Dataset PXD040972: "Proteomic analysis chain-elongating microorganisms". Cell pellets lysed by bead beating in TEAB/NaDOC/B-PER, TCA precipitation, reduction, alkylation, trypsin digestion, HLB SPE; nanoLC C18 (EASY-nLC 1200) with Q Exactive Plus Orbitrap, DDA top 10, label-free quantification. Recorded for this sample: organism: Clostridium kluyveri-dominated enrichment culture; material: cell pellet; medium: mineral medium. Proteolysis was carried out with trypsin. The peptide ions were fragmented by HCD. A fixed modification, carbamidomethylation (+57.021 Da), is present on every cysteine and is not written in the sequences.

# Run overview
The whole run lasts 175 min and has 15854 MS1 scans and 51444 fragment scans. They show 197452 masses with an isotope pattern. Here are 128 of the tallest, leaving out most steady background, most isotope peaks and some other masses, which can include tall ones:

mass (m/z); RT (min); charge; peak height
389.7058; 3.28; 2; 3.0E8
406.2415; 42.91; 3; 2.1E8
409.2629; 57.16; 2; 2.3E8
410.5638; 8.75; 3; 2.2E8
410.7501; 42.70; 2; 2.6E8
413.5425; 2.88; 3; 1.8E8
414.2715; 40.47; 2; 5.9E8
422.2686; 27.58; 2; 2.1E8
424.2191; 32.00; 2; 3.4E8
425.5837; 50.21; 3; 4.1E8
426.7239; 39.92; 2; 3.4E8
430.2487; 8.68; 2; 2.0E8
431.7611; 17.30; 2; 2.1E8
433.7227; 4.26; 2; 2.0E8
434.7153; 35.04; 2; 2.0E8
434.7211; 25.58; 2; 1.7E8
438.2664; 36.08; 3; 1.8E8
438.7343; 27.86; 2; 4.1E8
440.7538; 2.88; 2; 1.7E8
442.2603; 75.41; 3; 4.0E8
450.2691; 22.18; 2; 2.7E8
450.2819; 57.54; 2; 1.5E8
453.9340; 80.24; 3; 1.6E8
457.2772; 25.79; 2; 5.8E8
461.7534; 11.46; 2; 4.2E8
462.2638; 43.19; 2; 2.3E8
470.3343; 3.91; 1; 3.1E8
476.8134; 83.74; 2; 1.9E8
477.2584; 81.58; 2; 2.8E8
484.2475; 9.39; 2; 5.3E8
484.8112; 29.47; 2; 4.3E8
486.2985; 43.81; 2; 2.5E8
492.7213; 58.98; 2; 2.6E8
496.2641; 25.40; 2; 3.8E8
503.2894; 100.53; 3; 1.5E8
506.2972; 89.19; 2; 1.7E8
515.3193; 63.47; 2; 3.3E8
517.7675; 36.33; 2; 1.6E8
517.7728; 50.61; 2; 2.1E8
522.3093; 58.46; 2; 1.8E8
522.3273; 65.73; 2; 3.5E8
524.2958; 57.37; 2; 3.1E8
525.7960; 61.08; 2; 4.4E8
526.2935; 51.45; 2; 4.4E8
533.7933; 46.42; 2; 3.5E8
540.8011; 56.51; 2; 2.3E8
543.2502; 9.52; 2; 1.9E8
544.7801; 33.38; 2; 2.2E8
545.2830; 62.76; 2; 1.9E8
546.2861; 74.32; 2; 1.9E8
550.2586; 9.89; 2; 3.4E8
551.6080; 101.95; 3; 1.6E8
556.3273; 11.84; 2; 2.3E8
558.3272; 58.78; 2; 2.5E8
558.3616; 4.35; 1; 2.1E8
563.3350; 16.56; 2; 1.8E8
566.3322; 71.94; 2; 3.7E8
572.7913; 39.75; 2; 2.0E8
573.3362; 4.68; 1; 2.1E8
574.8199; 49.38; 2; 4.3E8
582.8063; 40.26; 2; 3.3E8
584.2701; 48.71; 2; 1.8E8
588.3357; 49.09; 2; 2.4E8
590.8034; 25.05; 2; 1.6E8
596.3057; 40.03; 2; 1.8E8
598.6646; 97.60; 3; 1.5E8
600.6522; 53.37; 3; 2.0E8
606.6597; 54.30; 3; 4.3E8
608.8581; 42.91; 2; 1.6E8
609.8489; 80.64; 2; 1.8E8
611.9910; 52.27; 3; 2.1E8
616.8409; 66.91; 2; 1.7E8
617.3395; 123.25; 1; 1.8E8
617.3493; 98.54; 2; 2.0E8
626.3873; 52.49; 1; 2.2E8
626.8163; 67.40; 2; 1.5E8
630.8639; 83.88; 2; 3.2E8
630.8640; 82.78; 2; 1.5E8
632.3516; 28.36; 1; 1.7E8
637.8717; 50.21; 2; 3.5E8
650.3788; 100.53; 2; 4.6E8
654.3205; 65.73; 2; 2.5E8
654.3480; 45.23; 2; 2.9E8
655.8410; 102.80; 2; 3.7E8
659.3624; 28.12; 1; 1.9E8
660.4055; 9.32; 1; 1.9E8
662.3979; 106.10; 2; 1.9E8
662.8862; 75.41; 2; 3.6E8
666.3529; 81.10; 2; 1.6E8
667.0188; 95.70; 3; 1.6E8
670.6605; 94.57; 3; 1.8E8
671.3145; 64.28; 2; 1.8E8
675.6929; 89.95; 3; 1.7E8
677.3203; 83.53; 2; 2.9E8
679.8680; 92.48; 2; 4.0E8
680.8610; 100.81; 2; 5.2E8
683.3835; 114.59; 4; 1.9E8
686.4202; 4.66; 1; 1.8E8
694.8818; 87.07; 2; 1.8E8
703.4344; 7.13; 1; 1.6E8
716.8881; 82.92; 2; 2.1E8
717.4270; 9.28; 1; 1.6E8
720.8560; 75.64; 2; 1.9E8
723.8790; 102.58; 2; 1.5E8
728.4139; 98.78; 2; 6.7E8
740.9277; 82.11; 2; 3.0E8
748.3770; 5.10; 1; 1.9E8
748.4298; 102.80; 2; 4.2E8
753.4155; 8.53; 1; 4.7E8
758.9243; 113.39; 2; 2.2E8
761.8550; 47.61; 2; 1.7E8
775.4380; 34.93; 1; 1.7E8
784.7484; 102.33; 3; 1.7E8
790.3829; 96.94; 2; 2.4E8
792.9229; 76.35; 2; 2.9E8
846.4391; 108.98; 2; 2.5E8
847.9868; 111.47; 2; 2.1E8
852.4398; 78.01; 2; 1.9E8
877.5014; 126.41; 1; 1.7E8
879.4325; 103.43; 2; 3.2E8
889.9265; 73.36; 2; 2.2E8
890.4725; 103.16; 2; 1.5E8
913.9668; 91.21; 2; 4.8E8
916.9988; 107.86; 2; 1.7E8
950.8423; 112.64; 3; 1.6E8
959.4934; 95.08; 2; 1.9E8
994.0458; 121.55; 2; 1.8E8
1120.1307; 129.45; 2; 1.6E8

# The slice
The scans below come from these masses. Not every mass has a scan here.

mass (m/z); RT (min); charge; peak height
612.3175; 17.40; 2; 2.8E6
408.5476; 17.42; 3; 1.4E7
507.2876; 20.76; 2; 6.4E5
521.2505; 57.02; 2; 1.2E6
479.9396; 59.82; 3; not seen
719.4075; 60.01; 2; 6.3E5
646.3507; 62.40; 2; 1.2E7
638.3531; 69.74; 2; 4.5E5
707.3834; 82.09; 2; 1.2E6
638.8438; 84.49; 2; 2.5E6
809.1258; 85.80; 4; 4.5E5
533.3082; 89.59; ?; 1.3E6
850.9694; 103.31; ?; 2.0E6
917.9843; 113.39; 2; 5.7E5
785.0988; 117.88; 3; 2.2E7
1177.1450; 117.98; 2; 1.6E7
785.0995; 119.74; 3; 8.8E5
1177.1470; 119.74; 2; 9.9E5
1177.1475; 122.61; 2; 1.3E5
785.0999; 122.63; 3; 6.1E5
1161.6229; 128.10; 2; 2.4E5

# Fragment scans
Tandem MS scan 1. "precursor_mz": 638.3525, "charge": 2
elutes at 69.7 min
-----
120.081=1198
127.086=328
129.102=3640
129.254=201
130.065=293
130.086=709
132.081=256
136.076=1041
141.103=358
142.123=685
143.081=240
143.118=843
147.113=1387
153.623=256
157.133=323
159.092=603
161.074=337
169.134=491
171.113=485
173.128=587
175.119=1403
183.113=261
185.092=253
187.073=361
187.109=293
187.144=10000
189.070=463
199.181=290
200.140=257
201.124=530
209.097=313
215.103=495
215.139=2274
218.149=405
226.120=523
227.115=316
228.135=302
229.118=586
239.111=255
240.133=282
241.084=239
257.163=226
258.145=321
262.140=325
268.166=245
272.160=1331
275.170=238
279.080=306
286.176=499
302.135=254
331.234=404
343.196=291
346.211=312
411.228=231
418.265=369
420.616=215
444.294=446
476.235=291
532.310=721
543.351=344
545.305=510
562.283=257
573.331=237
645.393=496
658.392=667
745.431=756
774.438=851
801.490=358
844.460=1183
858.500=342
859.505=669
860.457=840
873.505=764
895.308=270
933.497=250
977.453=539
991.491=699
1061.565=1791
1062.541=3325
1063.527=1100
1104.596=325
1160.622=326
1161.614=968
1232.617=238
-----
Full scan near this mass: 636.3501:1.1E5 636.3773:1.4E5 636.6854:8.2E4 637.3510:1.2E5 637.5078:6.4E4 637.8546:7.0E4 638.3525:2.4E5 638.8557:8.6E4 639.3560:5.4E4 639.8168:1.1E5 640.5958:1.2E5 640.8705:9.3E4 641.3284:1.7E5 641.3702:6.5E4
Ranked matches: {"TIGMVELNSIAK": 0.99}
Annotated peaks: 187.144 = a2, 129.102 = y1-H2O, 215.139 = b2, 1061.565 = y10, 147.113 = y1, 272.160 = b3, 774.438 = y7, 873.505 = y8, 532.310 = y5, 130.086 = y1-NH3, 201.124 = y2-NH3, 645.393 = y6, 218.149 = y2, 331.234 = y3, 418.265 = y4, 200.140 = y2-H2O

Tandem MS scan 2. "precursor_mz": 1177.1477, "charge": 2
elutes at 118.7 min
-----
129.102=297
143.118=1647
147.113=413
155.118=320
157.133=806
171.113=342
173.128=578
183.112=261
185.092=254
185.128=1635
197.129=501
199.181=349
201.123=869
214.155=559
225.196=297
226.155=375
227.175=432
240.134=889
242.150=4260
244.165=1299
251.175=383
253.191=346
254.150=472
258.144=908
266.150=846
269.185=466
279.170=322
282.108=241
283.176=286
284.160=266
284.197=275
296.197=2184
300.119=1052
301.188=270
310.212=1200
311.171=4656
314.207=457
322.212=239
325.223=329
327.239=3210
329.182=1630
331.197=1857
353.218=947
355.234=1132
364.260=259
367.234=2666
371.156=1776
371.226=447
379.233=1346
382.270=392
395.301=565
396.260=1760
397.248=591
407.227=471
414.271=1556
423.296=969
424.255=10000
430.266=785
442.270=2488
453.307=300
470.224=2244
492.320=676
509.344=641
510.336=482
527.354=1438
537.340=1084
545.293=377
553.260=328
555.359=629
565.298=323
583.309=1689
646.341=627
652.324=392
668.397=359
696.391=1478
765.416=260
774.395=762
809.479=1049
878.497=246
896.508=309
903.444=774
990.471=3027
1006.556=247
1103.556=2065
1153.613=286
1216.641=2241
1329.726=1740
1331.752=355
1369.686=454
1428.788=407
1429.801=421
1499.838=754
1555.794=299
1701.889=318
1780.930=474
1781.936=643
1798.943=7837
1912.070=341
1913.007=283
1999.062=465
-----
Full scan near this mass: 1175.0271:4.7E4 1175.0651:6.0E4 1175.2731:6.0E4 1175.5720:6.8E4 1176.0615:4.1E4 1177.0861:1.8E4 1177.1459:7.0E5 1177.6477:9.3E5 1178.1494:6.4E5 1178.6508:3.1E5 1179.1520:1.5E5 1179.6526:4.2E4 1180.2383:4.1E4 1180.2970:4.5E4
Ranked matches: {"LAGISIPSDAVILLSEQTDVSPK": 0.99}
Annotated peaks: 424.255 = b5-H2O, 1798.943 = y17, 242.150 = b3, 327.239 = a4, 990.471 = y9, 442.270 = b5, 470.224 = internal-PSDAV, 1216.641 = y11, 296.197 = internal-ISI-H2O, 1103.556 = y10, 331.197 = y3, 371.156 = internal-PSDA, 1329.726 = y12, 583.309 = internal-PSDAVI, 143.118 = internal-GI-CO, 185.128 = b2, 329.182 = internal-AGIS, 414.271 = a5, 244.165 = y2, 355.234 = b4, 537.340 = b6-H2O, 300.119 = internal-PSD, 258.144 = internal-GIS, 240.134 = internal-GIS-H2O, 201.123 = internal-IS, 266.150 = internal-VSP-H2O, 157.133 = a2, 430.266 = y4, 903.444 = y8, 774.395 = y7, 1499.838 = y14, 1781.936 = y17-H2O isotope, 646.341 = y6, 173.128 = internal-IS-CO, 214.155 = a3, 1780.930 = y17-H2O, 1999.062 = y19, 314.207 = internal-ISI, 371.226 = internal-GISI, 227.175 = internal-IL, 1429.801 = y13 isotope, 147.113 = y1, 1428.788 = y13, 545.293 = y5, 226.155 = y2-H2O, 199.181 = internal-IL-CO, 171.113 = internal-GI, 1701.889 = y16, 129.102 = y1-H2O, 284.197 = internal-AVI, 284.160 = internal-VSP, 183.112 = internal-IS-H2O, 185.092 = internal-PS, 1006.556 = b11-H2O, 282.108 = internal-PSD-H2O

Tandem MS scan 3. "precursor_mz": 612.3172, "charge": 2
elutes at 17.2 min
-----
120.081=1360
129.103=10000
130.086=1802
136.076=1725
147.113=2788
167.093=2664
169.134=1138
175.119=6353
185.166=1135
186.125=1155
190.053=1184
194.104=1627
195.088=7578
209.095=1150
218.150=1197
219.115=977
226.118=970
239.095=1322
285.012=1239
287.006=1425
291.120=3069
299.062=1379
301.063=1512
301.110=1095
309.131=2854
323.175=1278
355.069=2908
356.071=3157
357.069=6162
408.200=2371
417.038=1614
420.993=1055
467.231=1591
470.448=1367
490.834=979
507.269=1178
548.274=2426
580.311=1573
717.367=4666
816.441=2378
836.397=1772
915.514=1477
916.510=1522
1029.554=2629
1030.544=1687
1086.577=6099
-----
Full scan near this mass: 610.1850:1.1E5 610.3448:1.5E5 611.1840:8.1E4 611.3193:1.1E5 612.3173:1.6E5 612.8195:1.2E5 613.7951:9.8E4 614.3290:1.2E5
Ranked matches: {"HGNVVHLYER": 0.99}
Annotated peaks: 195.088 = b2, 175.119 = y1, 1086.577 = y9, 717.367 = y5, 291.120 = b3-H2O, 309.131 = b3, 167.093 = a2, 1029.554 = y8, 816.441 = y6, 408.200 = b4, 136.076 = Y immonium, 467.231 = y3, 580.311 = y4, 916.510 = y7 isotope, 915.514 = y7, 507.269 = b5

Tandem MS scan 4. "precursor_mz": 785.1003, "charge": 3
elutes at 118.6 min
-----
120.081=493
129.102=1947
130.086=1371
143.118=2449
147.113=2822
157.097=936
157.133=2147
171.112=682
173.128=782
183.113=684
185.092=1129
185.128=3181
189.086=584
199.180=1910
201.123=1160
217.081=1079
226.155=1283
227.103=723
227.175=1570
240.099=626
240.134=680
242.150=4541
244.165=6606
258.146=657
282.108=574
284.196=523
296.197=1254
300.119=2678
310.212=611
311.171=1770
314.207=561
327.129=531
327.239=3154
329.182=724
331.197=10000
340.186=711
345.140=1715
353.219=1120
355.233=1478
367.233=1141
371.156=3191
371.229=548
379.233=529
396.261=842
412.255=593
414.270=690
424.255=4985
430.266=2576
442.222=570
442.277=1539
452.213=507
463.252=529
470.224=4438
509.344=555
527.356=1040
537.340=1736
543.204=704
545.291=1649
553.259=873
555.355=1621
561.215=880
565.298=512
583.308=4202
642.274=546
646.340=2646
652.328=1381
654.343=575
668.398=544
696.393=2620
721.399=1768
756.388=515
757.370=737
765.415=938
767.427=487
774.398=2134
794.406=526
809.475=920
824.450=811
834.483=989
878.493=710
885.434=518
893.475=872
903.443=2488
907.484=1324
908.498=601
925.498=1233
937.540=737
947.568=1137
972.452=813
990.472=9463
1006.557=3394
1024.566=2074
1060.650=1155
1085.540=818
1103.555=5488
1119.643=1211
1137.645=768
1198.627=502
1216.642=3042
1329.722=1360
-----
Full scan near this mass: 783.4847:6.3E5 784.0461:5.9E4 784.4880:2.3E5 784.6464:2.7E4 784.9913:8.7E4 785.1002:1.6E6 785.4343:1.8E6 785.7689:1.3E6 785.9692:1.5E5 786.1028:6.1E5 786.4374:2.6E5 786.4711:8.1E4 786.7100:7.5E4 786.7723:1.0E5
Same neutral mass as scan 2, at another charge and at about the same time. Recurring here: that scan's y5, y6, y7, y8, y9, y10, y11 and y12.
Ranked matches: {"LAGISIPSDAVILLSEQTDVSPK": 0.99}
Annotated peaks: 331.197 = y3, 990.472 = y9, 244.165 = y2, 1103.555 = y10, 424.255 = b5-H2O, 242.150 = b3, 470.224 = internal-PSDAV, 583.308 = internal-PSDAVI, 1006.557 = b11-H2O, 371.156 = internal-PSDA, 185.128 = b2, 327.239 = a4, 1216.642 = y11, 147.113 = y1, 300.119 = internal-PSD, 646.340 = y6, 430.266 = y4, 903.443 = y8, 143.118 = internal-GI-CO, 157.133 = a2, 774.398 = y7, 1024.566 = b11, 129.102 = y1-H2O, 199.180 = internal-IL-CO, 537.340 = b6-H2O, 345.140 = internal-SEQ, 545.291 = y5, 227.175 = internal-IL, 355.233 = b4, 130.086 = y1-NH3, 1329.722 = y12, 907.484 = b10-H2O, 226.155 = y2-H2O, 296.197 = internal-ISI-H2O, 925.498 = b10, 1119.643 = b12-H2O, 201.123 = internal-IS, 185.092 = internal-PS, 217.081 = internal-SE, 157.097 = y3-H2O++, 1085.540 = y10-H2O, 173.128 = internal-IS-CO, 1137.645 = b12, 757.370 = y7-NH3, 329.182 = internal-AGIS, 183.113 = internal-IS-H2O, 171.112 = internal-GI, 240.134 = internal-GIS-H2O, 258.146 = internal-GIS, 412.255 = y4-H2O, 189.086 = internal-SE-CO, 282.108 = internal-PSD-H2O, 314.207 = internal-ISI, 371.229 = internal-GISI, 327.129 = internal-SEQ-H2O, 284.196 = internal-AVI, 885.434 = y8-H2O, 756.388 = y7-H2O, 1198.627 = y11-H2O

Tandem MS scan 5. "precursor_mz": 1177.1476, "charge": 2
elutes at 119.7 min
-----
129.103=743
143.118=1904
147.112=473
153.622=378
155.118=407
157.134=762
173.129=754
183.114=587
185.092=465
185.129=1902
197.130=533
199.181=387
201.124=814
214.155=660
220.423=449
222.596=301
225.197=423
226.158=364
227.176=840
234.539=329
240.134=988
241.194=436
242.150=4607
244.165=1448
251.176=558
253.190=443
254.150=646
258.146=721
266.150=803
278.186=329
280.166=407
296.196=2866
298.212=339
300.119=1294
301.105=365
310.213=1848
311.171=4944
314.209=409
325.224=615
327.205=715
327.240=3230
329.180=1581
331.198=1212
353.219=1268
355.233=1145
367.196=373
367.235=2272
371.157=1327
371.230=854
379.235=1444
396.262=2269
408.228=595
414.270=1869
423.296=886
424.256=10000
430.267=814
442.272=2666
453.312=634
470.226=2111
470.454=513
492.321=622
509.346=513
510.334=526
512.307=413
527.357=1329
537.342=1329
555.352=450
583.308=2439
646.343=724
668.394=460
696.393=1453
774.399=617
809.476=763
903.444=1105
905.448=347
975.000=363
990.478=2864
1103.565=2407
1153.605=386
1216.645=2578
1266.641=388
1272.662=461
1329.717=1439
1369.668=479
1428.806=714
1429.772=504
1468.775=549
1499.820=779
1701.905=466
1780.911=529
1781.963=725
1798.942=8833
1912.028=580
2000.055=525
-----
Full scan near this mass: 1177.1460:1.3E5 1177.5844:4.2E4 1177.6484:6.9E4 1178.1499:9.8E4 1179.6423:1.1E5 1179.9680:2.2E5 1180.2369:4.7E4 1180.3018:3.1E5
Same precursor as scan 2. The peaks in common include scan 2's y9, y10, y11, y12, y13, y14, y16 and y17.
Ranked matches: {"LAGISIPSDAVILLSEQTDVSPK": 0.99}
Annotated peaks: 424.256 = b5-H2O, 1798.942 = y17, 242.150 = b3, 327.240 = a4, 296.196 = internal-ISI-H2O, 990.478 = y9, 442.272 = b5, 1216.645 = y11, 583.308 = internal-PSDAVI, 1103.565 = y10, 470.226 = internal-PSDAV, 185.129 = b2, 414.270 = a5, 329.180 = internal-AGIS, 244.165 = y2, 1329.717 = y12, 527.357 = a6, 537.342 = b6-H2O, 371.157 = internal-PSDA, 300.119 = internal-PSD, 331.198 = y3, 355.233 = b4, 903.444 = y8, 240.134 = internal-GIS-H2O, 371.230 = internal-GISI, 227.176 = internal-IL, 201.124 = internal-IS, 430.267 = y4, 1499.820 = y14, 157.134 = a2, 173.129 = internal-IS-CO, 129.103 = y1-H2O, 646.343 = y6, 258.146 = internal-GIS, 1428.806 = y13, 214.155 = a3, 774.399 = y7, 183.114 = internal-IS-H2O, 1912.028 = y18, 147.112 = y1, 1701.905 = y16, 185.092 = internal-PS, 555.352 = b6, 314.209 = internal-ISI, 199.181 = internal-IL-CO

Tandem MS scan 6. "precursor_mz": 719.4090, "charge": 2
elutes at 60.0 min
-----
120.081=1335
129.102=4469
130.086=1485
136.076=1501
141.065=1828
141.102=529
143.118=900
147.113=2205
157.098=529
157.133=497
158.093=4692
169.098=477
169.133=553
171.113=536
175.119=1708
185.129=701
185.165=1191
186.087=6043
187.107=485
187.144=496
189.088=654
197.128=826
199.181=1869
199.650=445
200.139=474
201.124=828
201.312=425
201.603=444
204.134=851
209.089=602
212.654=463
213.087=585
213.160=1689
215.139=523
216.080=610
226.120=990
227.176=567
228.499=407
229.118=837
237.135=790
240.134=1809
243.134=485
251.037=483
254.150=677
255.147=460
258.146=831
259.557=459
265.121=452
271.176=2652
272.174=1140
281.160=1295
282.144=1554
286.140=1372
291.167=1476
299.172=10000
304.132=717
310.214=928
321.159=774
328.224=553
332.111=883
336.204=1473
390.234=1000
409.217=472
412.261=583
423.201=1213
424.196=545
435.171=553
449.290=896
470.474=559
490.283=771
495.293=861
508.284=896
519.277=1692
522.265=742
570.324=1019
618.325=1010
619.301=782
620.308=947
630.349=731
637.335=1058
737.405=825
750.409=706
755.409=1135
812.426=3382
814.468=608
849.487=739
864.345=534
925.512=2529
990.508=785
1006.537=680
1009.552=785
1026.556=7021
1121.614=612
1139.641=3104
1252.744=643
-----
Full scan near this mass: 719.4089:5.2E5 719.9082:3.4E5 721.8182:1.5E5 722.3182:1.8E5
Ranked matches: {"NALITIGHVEVSGK": 0.99}
Annotated peaks: 299.172 = b3, 1026.556 = y10, 186.087 = b2, 158.093 = a2, 129.102 = y1-H2O, 812.426 = y8, 1139.641 = y11, 271.176 = a3, 925.512 = y9, 147.113 = y1, 199.181 = internal-LI-CO, 519.277 = y5, 282.144 = b3-NH3, 130.086 = y1-NH3, 291.167 = y3, 281.160 = b3-H2O, 423.201 = internal-GHVE, 755.409 = y7, 570.324 = y11++, 390.234 = y4, 310.214 = internal-LIT-H2O, 143.118 = internal-IG-CO, 495.293 = b5-H2O, 204.134 = y2, 229.118 = internal-VE, 201.124 = internal-VE-CO, 197.128 = internal-IT-H2O, 237.135 = internal-HV, 185.129 = internal-AL, 412.261 = b4, 227.176 = internal-LI, 328.224 = internal-LIT, 171.113 = internal-IG, 215.139 = internal-IT, 157.133 = internal-AL-CO, 187.144 = internal-IT-CO, 187.107 = y2-NH3, 409.217 = internal-TIGH

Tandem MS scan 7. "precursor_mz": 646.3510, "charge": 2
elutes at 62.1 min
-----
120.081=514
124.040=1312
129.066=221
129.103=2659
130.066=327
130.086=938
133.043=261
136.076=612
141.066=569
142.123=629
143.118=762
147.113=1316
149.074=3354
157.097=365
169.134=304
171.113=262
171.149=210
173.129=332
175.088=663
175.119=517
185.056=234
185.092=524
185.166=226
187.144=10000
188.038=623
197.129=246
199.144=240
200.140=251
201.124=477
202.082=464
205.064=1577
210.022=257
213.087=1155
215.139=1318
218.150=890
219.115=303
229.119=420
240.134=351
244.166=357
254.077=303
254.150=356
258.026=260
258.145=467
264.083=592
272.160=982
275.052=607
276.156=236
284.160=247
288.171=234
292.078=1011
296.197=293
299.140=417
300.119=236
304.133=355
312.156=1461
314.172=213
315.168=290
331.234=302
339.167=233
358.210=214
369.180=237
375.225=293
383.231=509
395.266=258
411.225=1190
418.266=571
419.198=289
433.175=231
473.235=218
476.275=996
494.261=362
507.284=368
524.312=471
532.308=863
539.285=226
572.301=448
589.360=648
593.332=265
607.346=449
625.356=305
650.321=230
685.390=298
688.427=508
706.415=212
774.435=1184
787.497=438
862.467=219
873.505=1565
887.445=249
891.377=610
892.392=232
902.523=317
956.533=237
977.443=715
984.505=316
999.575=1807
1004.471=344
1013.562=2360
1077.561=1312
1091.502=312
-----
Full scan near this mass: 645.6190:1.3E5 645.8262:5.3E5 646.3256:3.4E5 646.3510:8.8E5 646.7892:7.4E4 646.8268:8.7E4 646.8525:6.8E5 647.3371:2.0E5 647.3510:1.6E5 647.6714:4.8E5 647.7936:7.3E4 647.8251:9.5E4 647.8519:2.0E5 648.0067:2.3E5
Relative to scan 1, the neutral mass is about 16.00 Da heavier. Shared peaks include scan 1's b3, y1, y2, y3, y4, y5, y7 and y8. Shifted by that mass: scan 1's y10 to 1077.561.
Ranked matches: {"TIGM[Oxidation]VELNSIAK": 0.99}
Annotated peaks: 187.144 = a2, 129.103 = y1-H2O, 1013.562 = y10-CH4SO, 873.505 = y8, 215.139 = b2, 147.113 = y1, 1077.561 = y10, 774.435 = y7, 272.160 = b3, 130.086 = y1-NH3, 218.150 = y2, 532.308 = y5, 418.266 = y4, 201.124 = y2-NH3, 507.284 = y10-CH4SO++, 244.166 = a3, 254.150 = b3-H2O, 304.133 = internal-GM[Oxidation]V, 331.234 = y3, 315.168 = internal-LNS, 419.198 = b4, 200.140 = y2-H2O, 197.129 = b2-H2O, 433.175 = internal-GM[Oxidation]VE, 539.285 = y10++

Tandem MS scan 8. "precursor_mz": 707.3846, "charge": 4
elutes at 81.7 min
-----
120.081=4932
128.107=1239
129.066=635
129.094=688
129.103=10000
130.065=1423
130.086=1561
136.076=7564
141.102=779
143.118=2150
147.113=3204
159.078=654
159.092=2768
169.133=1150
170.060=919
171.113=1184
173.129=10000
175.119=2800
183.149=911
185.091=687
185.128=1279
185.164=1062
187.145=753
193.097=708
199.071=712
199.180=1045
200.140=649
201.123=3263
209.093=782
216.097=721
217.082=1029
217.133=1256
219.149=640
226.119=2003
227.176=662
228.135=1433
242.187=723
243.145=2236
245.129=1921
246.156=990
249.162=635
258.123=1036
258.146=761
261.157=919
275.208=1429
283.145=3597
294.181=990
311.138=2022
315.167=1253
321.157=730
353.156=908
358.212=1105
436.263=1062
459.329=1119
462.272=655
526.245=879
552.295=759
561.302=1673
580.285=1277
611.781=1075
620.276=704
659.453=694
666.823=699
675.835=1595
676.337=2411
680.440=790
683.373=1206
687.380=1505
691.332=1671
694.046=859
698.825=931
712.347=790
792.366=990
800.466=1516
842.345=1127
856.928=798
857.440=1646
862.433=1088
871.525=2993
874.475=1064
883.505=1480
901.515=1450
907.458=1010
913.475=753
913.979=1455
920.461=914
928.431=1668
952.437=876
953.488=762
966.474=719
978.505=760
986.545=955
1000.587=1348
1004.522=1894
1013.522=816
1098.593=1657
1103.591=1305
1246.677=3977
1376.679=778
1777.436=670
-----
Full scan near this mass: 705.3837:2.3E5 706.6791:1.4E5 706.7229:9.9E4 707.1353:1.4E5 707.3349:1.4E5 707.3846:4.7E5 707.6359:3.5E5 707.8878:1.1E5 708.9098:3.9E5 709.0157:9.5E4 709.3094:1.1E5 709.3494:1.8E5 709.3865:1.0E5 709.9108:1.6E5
Ranked matches: {"SINKPFITVLNSQHPYDPDTVALKK as its M+1 isotope": 0.95}
Annotated peaks: 129.103 = y1-H2O, 173.129 = a2, 136.076 = Y immonium, 120.081 = F immonium, 1246.677 = y11, 201.123 = b2, 147.113 = y1, 871.525 = y8, 1004.522 = y18-H2O++, 130.086 = y1-NH3, 800.466 = b7, 687.380 = b6, 883.505 = b8-H2O, 913.979 = y16++ isotope, 901.515 = b8, 275.208 = y2, 1000.587 = b9, 315.167 = b3, 683.373 = y12-H2O++, 459.329 = y4, 358.212 = internal-PFI, 436.263 = y8++, 986.545 = y9, 353.156 = internal-SQH, 1013.522 = y18++, 856.928 = y15++, 913.475 = y16++, 659.453 = y6

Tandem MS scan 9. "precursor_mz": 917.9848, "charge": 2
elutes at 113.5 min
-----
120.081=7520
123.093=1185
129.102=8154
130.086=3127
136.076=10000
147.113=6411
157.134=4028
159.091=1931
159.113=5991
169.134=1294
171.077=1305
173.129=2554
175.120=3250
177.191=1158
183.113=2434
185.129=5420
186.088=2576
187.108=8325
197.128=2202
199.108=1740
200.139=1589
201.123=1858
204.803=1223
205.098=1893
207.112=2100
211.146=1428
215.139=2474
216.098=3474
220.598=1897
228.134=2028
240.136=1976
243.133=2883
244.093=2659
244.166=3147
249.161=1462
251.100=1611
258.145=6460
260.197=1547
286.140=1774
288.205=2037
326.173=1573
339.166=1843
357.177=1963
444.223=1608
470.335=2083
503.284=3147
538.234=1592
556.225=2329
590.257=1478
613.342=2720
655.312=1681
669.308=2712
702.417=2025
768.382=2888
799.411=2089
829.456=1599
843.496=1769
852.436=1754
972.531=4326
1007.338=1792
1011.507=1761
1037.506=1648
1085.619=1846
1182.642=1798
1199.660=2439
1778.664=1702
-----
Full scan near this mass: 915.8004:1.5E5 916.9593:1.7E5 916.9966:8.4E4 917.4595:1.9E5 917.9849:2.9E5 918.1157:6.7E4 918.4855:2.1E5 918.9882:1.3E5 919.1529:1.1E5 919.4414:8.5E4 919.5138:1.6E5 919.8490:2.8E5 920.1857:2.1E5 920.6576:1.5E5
Ranked matches: {"SVAYSQNIENILNEIK": 0.99}
Annotated peaks: 136.076 = Y immonium, 187.108 = b2, 129.102 = y1-H2O, 258.145 = b3, 147.113 = y1, 159.113 = a2, 972.531 = y8, 503.284 = y4, 130.086 = y1-NH3, 1199.660 = y10, 240.136 = b3-H2O, 357.177 = internal-NIE, 1085.619 = y9, 339.166 = internal-NIE-H2O, 1182.642 = y10-NH3, 843.496 = y7, 260.197 = y2

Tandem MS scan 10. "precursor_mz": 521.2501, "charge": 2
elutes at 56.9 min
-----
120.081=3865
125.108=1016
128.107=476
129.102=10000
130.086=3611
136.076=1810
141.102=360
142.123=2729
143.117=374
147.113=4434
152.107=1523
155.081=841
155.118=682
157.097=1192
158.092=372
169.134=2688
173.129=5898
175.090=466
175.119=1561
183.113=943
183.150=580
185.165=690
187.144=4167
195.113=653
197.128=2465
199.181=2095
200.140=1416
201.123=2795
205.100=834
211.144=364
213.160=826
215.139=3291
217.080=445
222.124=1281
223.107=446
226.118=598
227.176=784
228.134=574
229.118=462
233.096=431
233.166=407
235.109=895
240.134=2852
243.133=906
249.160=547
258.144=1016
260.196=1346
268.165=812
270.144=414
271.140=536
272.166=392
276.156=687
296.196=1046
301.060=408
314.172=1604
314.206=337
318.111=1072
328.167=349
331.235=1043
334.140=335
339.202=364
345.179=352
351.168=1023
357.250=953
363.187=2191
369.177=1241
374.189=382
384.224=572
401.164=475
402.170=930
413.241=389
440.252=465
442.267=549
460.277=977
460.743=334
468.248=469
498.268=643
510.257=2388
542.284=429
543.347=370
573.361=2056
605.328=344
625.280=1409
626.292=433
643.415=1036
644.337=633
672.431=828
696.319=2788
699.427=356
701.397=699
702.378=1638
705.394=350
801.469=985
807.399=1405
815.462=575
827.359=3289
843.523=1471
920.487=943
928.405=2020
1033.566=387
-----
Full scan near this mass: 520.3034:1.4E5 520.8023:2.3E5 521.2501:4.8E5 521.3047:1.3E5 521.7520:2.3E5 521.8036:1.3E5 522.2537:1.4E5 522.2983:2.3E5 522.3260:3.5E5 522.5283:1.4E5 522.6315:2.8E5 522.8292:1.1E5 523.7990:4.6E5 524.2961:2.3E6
Ranked matches: {"LTMADFSEK": 0.99}
Annotated peaks: 129.102 = y1-H2O, 147.113 = y1, 187.144 = a2, 120.081 = F immonium, 130.086 = y1-NH3, 215.139 = b2, 827.359 = y7, 696.319 = y6, 197.128 = b2-H2O, 510.257 = y4, 363.187 = y3, 928.405 = y8, 625.280 = y5, 318.111 = internal-MAD, 258.144 = y2-H2O, 276.156 = y2, 345.179 = y3-H2O, 328.167 = b3-H2O, 334.140 = internal-ADF

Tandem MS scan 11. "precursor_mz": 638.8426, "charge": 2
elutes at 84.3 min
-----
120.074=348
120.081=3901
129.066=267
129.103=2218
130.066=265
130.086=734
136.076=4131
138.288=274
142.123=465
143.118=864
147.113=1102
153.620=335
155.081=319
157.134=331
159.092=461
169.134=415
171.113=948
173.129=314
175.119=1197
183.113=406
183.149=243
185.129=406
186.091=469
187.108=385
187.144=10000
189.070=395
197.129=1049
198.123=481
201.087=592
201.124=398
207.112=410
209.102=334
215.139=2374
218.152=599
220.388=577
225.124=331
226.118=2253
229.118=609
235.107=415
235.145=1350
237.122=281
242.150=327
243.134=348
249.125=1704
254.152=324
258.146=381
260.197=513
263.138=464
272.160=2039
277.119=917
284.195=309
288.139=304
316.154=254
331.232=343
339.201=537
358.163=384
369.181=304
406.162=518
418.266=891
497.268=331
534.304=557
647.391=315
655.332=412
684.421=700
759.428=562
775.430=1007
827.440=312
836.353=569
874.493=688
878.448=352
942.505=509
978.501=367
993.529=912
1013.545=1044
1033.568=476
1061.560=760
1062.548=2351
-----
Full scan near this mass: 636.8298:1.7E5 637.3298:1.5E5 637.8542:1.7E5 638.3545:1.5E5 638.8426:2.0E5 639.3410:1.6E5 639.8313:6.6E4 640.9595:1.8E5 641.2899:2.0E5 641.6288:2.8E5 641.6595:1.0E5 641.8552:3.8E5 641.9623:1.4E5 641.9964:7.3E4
Against scan 1, the neutral mass is about 0.98 Da heavier. The peaks in common include scan 1's b2, b3, y1, y2, y3 and y4. Shifted by that mass: that scan's y7 to 775.430, y8 to 874.493, y10 to 1062.548.
Ranked matches: {"TIGMVELN[Deamidated]SIAK": 0.95}
Annotated peaks: 187.144 = a2, 215.139 = b2, 1062.548 = y10, 129.103 = y1-H2O, 272.160 = b3, 147.113 = y1, 197.129 = b2-H2O, 775.430 = y7, 418.266 = y4, 130.086 = y1-NH3, 874.493 = y8, 218.152 = y2, 201.124 = y2-NH3, 358.163 = internal-ELN[Deamidated], 331.232 = y3, 254.152 = b3-H2O, 288.139 = internal-GMV

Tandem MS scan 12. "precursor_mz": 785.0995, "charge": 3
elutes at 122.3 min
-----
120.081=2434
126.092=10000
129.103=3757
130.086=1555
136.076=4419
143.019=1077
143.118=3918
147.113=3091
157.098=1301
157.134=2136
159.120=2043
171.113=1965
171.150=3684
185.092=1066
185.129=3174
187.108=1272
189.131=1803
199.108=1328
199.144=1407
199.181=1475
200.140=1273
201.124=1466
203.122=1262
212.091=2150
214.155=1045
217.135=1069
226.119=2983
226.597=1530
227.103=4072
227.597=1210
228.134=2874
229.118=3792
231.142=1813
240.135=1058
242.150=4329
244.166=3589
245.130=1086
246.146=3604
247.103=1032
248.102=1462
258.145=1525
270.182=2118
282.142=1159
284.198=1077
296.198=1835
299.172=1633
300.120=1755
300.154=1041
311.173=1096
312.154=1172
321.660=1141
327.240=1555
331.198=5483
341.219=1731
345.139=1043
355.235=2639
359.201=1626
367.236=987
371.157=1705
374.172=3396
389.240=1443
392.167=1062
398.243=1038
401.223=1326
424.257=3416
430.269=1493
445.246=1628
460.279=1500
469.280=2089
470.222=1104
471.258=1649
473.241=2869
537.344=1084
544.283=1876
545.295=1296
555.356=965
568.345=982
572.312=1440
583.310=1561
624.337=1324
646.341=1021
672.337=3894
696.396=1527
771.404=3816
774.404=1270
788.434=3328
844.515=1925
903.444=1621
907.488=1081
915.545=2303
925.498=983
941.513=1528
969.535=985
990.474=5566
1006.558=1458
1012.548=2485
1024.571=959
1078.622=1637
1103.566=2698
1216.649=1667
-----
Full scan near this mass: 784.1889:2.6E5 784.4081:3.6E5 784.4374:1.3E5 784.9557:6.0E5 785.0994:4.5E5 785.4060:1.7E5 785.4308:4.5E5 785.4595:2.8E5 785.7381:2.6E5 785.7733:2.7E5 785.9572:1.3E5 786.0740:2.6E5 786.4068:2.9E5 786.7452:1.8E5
Same precursor as scan 4, but 4 min later. Recurring here: that scan's y4, y5, y6, y7, y8, y9, y10 and y11.
Ranked matches: {"LAGISIPSDAVILLSEQTDVSPK": 0.99}
Annotated peaks: 990.474 = y9, 331.198 = y3, 242.150 = b3, 129.103 = y1-H2O, 244.166 = y2, 424.257 = b5-H2O, 185.129 = b2, 147.113 = y1, 1103.566 = y10, 355.235 = b4, 157.134 = a2, 300.120 = internal-PSD, 371.157 = internal-PSDA, 1216.649 = y11, 903.444 = y8, 583.310 = internal-PSDAVI, 130.086 = y1-NH3, 327.240 = a4, 258.145 = internal-GIS, 430.269 = y4, 1006.558 = b11-H2O, 157.098 = y3-H2O++, 545.295 = y5, 774.404 = y7, 470.222 = internal-PSDAV, 537.344 = b6-H2O, 907.488 = b10-H2O, 284.198 = internal-AVI, 240.135 = internal-GIS-H2O, 214.155 = a3, 345.139 = internal-SEQ, 646.341 = y6, 925.498 = b10, 555.356 = b6, 1024.571 = b11

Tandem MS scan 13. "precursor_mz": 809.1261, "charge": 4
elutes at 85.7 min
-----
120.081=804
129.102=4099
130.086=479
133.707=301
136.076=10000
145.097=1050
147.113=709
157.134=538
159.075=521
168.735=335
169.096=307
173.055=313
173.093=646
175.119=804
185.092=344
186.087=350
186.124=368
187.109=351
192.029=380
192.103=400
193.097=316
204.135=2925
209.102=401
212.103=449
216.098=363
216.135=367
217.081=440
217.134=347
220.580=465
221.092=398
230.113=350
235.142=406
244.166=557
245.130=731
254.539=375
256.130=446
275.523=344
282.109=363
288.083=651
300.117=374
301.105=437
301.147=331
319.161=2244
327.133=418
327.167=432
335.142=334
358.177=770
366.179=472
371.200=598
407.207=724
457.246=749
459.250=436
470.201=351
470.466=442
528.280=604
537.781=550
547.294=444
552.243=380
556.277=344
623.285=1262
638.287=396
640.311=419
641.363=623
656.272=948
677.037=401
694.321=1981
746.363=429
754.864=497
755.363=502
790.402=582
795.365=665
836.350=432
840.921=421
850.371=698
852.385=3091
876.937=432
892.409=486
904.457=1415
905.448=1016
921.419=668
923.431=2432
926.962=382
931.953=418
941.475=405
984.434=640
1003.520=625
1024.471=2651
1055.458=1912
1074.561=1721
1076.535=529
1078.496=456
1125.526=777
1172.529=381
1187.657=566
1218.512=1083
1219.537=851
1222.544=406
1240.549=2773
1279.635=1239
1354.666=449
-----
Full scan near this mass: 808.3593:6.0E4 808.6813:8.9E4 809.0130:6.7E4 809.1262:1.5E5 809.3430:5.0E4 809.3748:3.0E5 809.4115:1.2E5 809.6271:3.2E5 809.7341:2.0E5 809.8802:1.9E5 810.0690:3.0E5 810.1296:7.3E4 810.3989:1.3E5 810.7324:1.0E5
Ranked matches: {"YGENPHQSAAYYTATAGTAPMKDFTQLN[Deamidated]GK": 0.90}
Annotated peaks: 136.076 = Y immonium, 129.102 = y1-H2O, 204.135 = y2, 923.431 = y8, 319.161 = y3, 1055.458 = b10, 1279.635 = y11, 1218.512 = b11, 905.448 = y8-H2O, 120.081 = F immonium, 1125.526 = y21++, 147.113 = y1, 984.434 = b9, 790.402 = y15++, 755.363 = y14++ isotope, 754.864 = y14++, 130.086 = y1-NH3, 1078.496 = precursor+++, 212.103 = internal-SAA-H2O, 327.167 = internal-GTAP, 746.363 = y14-NH3++, 840.921 = y16++, 640.311 = y11++, 221.092 = b2, 926.962 = y18++, 186.124 = y2-H2O, 187.109 = y2-NH3, 230.113 = internal-SAA, 193.097 = a2

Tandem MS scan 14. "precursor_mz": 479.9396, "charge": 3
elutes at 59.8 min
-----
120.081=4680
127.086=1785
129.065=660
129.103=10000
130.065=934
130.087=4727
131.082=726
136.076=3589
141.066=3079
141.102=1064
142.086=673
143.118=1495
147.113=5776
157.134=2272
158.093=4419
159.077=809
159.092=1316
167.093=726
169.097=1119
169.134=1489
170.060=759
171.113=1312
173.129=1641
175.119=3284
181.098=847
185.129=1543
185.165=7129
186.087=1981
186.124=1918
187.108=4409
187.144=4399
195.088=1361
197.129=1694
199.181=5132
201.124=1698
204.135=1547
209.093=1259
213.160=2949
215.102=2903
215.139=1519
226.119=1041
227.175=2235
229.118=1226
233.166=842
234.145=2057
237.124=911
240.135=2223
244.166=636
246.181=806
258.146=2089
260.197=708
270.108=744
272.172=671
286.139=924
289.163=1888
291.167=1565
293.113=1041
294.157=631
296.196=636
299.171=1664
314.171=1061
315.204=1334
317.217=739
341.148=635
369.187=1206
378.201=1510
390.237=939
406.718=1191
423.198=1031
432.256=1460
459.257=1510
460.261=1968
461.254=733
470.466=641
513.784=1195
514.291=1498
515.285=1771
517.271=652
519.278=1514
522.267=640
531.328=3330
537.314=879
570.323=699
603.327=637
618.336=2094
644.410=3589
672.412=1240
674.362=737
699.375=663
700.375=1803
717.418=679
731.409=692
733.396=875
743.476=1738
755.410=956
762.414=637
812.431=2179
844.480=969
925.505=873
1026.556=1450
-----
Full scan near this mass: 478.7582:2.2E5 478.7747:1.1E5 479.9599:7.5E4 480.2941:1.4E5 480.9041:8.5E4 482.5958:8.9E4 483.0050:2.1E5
Same neutral mass as scan 6, at another charge and at about the same time. Recurring here: that scan's y3, y4, y5, y7, y8, y9, y10 and y11++.
Ranked matches: {"NALITIGHVEVSGK": 0.99}
Annotated peaks: 129.103 = y1-H2O, 147.113 = y1, 130.087 = y1-NH3, 158.093 = a2, 187.108 = y2-NH3, 812.431 = y8, 618.336 = y6, 186.087 = b2, 186.124 = y2-H2O, 299.171 = b3, 291.167 = y3, 204.135 = y2, 519.278 = y5, 378.201 = y7++, 1026.556 = y10, 513.784 = y10++, 406.718 = y8++, 423.198 = internal-GHVE, 755.410 = y7, 390.237 = y4, 925.505 = y9, 570.323 = y11++, 294.157 = internal-GHV

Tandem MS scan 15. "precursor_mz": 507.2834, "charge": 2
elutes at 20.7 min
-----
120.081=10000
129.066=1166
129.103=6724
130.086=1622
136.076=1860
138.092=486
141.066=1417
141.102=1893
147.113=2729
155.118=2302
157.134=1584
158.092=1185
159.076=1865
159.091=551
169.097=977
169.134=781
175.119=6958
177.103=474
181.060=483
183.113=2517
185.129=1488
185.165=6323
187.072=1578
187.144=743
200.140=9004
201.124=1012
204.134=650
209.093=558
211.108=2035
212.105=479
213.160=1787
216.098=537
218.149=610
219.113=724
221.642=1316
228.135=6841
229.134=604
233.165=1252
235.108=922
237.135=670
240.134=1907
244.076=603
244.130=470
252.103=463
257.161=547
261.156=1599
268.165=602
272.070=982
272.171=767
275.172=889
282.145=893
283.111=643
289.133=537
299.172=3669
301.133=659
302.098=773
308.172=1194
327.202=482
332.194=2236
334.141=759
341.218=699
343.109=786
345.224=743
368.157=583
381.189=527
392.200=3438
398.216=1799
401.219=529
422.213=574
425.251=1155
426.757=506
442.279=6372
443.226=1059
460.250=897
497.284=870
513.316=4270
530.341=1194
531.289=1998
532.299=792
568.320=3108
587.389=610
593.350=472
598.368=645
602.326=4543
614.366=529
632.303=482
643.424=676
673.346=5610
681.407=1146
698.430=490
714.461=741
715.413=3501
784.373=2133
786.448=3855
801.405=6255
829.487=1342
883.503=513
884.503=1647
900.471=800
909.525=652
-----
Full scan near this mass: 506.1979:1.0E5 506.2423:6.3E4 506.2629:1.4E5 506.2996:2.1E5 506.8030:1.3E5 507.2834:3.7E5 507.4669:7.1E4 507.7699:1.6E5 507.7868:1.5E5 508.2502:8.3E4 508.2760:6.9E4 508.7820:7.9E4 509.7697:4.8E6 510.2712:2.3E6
Ranked matches: {"IVQCAPAVR": 0.99}
Annotated peaks: 175.119 = y1, 442.279 = y4, 185.165 = a2, 801.405 = y7, 673.346 = y6, 513.316 = y5, 784.373 = y7-NH3, 240.134 = internal-APA, 213.160 = b2, 221.642 = y4++, 158.092 = y1-NH3, 425.251 = y4-NH3, 900.471 = y8, 345.224 = y3, 341.218 = b3, 268.165 = internal-PAV, 257.161 = y5++

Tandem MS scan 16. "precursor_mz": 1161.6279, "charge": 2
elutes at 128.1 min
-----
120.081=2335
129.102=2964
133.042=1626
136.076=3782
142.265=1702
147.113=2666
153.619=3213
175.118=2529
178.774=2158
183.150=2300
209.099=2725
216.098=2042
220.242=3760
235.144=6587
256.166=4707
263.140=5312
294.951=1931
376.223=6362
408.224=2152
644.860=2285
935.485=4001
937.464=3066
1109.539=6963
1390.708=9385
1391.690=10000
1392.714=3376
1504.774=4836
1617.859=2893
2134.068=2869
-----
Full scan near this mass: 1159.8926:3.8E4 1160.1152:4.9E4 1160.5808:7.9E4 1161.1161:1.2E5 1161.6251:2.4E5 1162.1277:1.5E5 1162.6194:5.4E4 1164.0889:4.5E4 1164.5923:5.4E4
Ranked matches: {"YVIINTLNPAITAATQWFER as its M+1 isotope": 0.85}
Annotated peaks: 1390.708 = y12, 1109.539 = y9, 235.144 = a2, 376.223 = b3, 263.140 = b2, 1504.774 = y13, 136.076 = Y immonium, 937.464 = y7, 1617.859 = y14, 175.118 = y1, 120.081 = F immonium, 216.098 = internal-NT

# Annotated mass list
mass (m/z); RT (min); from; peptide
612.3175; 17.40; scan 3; HGNVVHLYER
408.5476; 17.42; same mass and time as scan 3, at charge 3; HGNVVHLYER
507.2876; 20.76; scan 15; IVQCAPAVR
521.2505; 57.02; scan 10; LTMADFSEK
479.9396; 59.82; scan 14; NALITIGHVEVSGK
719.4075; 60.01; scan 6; NALITIGHVEVSGK
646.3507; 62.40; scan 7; TIGM[Oxidation]VELNSIAK
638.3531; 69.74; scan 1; TIGMVELNSIAK
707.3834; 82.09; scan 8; SINKPFITVLNSQHPYDPDTVALKK as its M+1 isotope
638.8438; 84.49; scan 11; TIGMVELN[Deamidated]SIAK
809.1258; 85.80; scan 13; YGENPHQSAAYYTATAGTAPMKDFTQLN[Deamidated]GK
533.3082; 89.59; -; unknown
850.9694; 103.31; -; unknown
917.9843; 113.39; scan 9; SVAYSQNIENILNEIK
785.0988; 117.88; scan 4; LAGISIPSDAVILLSEQTDVSPK
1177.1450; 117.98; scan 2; LAGISIPSDAVILLSEQTDVSPK
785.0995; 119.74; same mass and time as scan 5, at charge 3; LAGISIPSDAVILLSEQTDVSPK
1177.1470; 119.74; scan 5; LAGISIPSDAVILLSEQTDVSPK
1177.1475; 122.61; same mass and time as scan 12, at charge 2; LAGISIPSDAVILLSEQTDVSPK
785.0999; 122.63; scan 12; LAGISIPSDAVILLSEQTDVSPK
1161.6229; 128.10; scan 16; YVIINTLNPAITAATQWFER as its M+1 isotope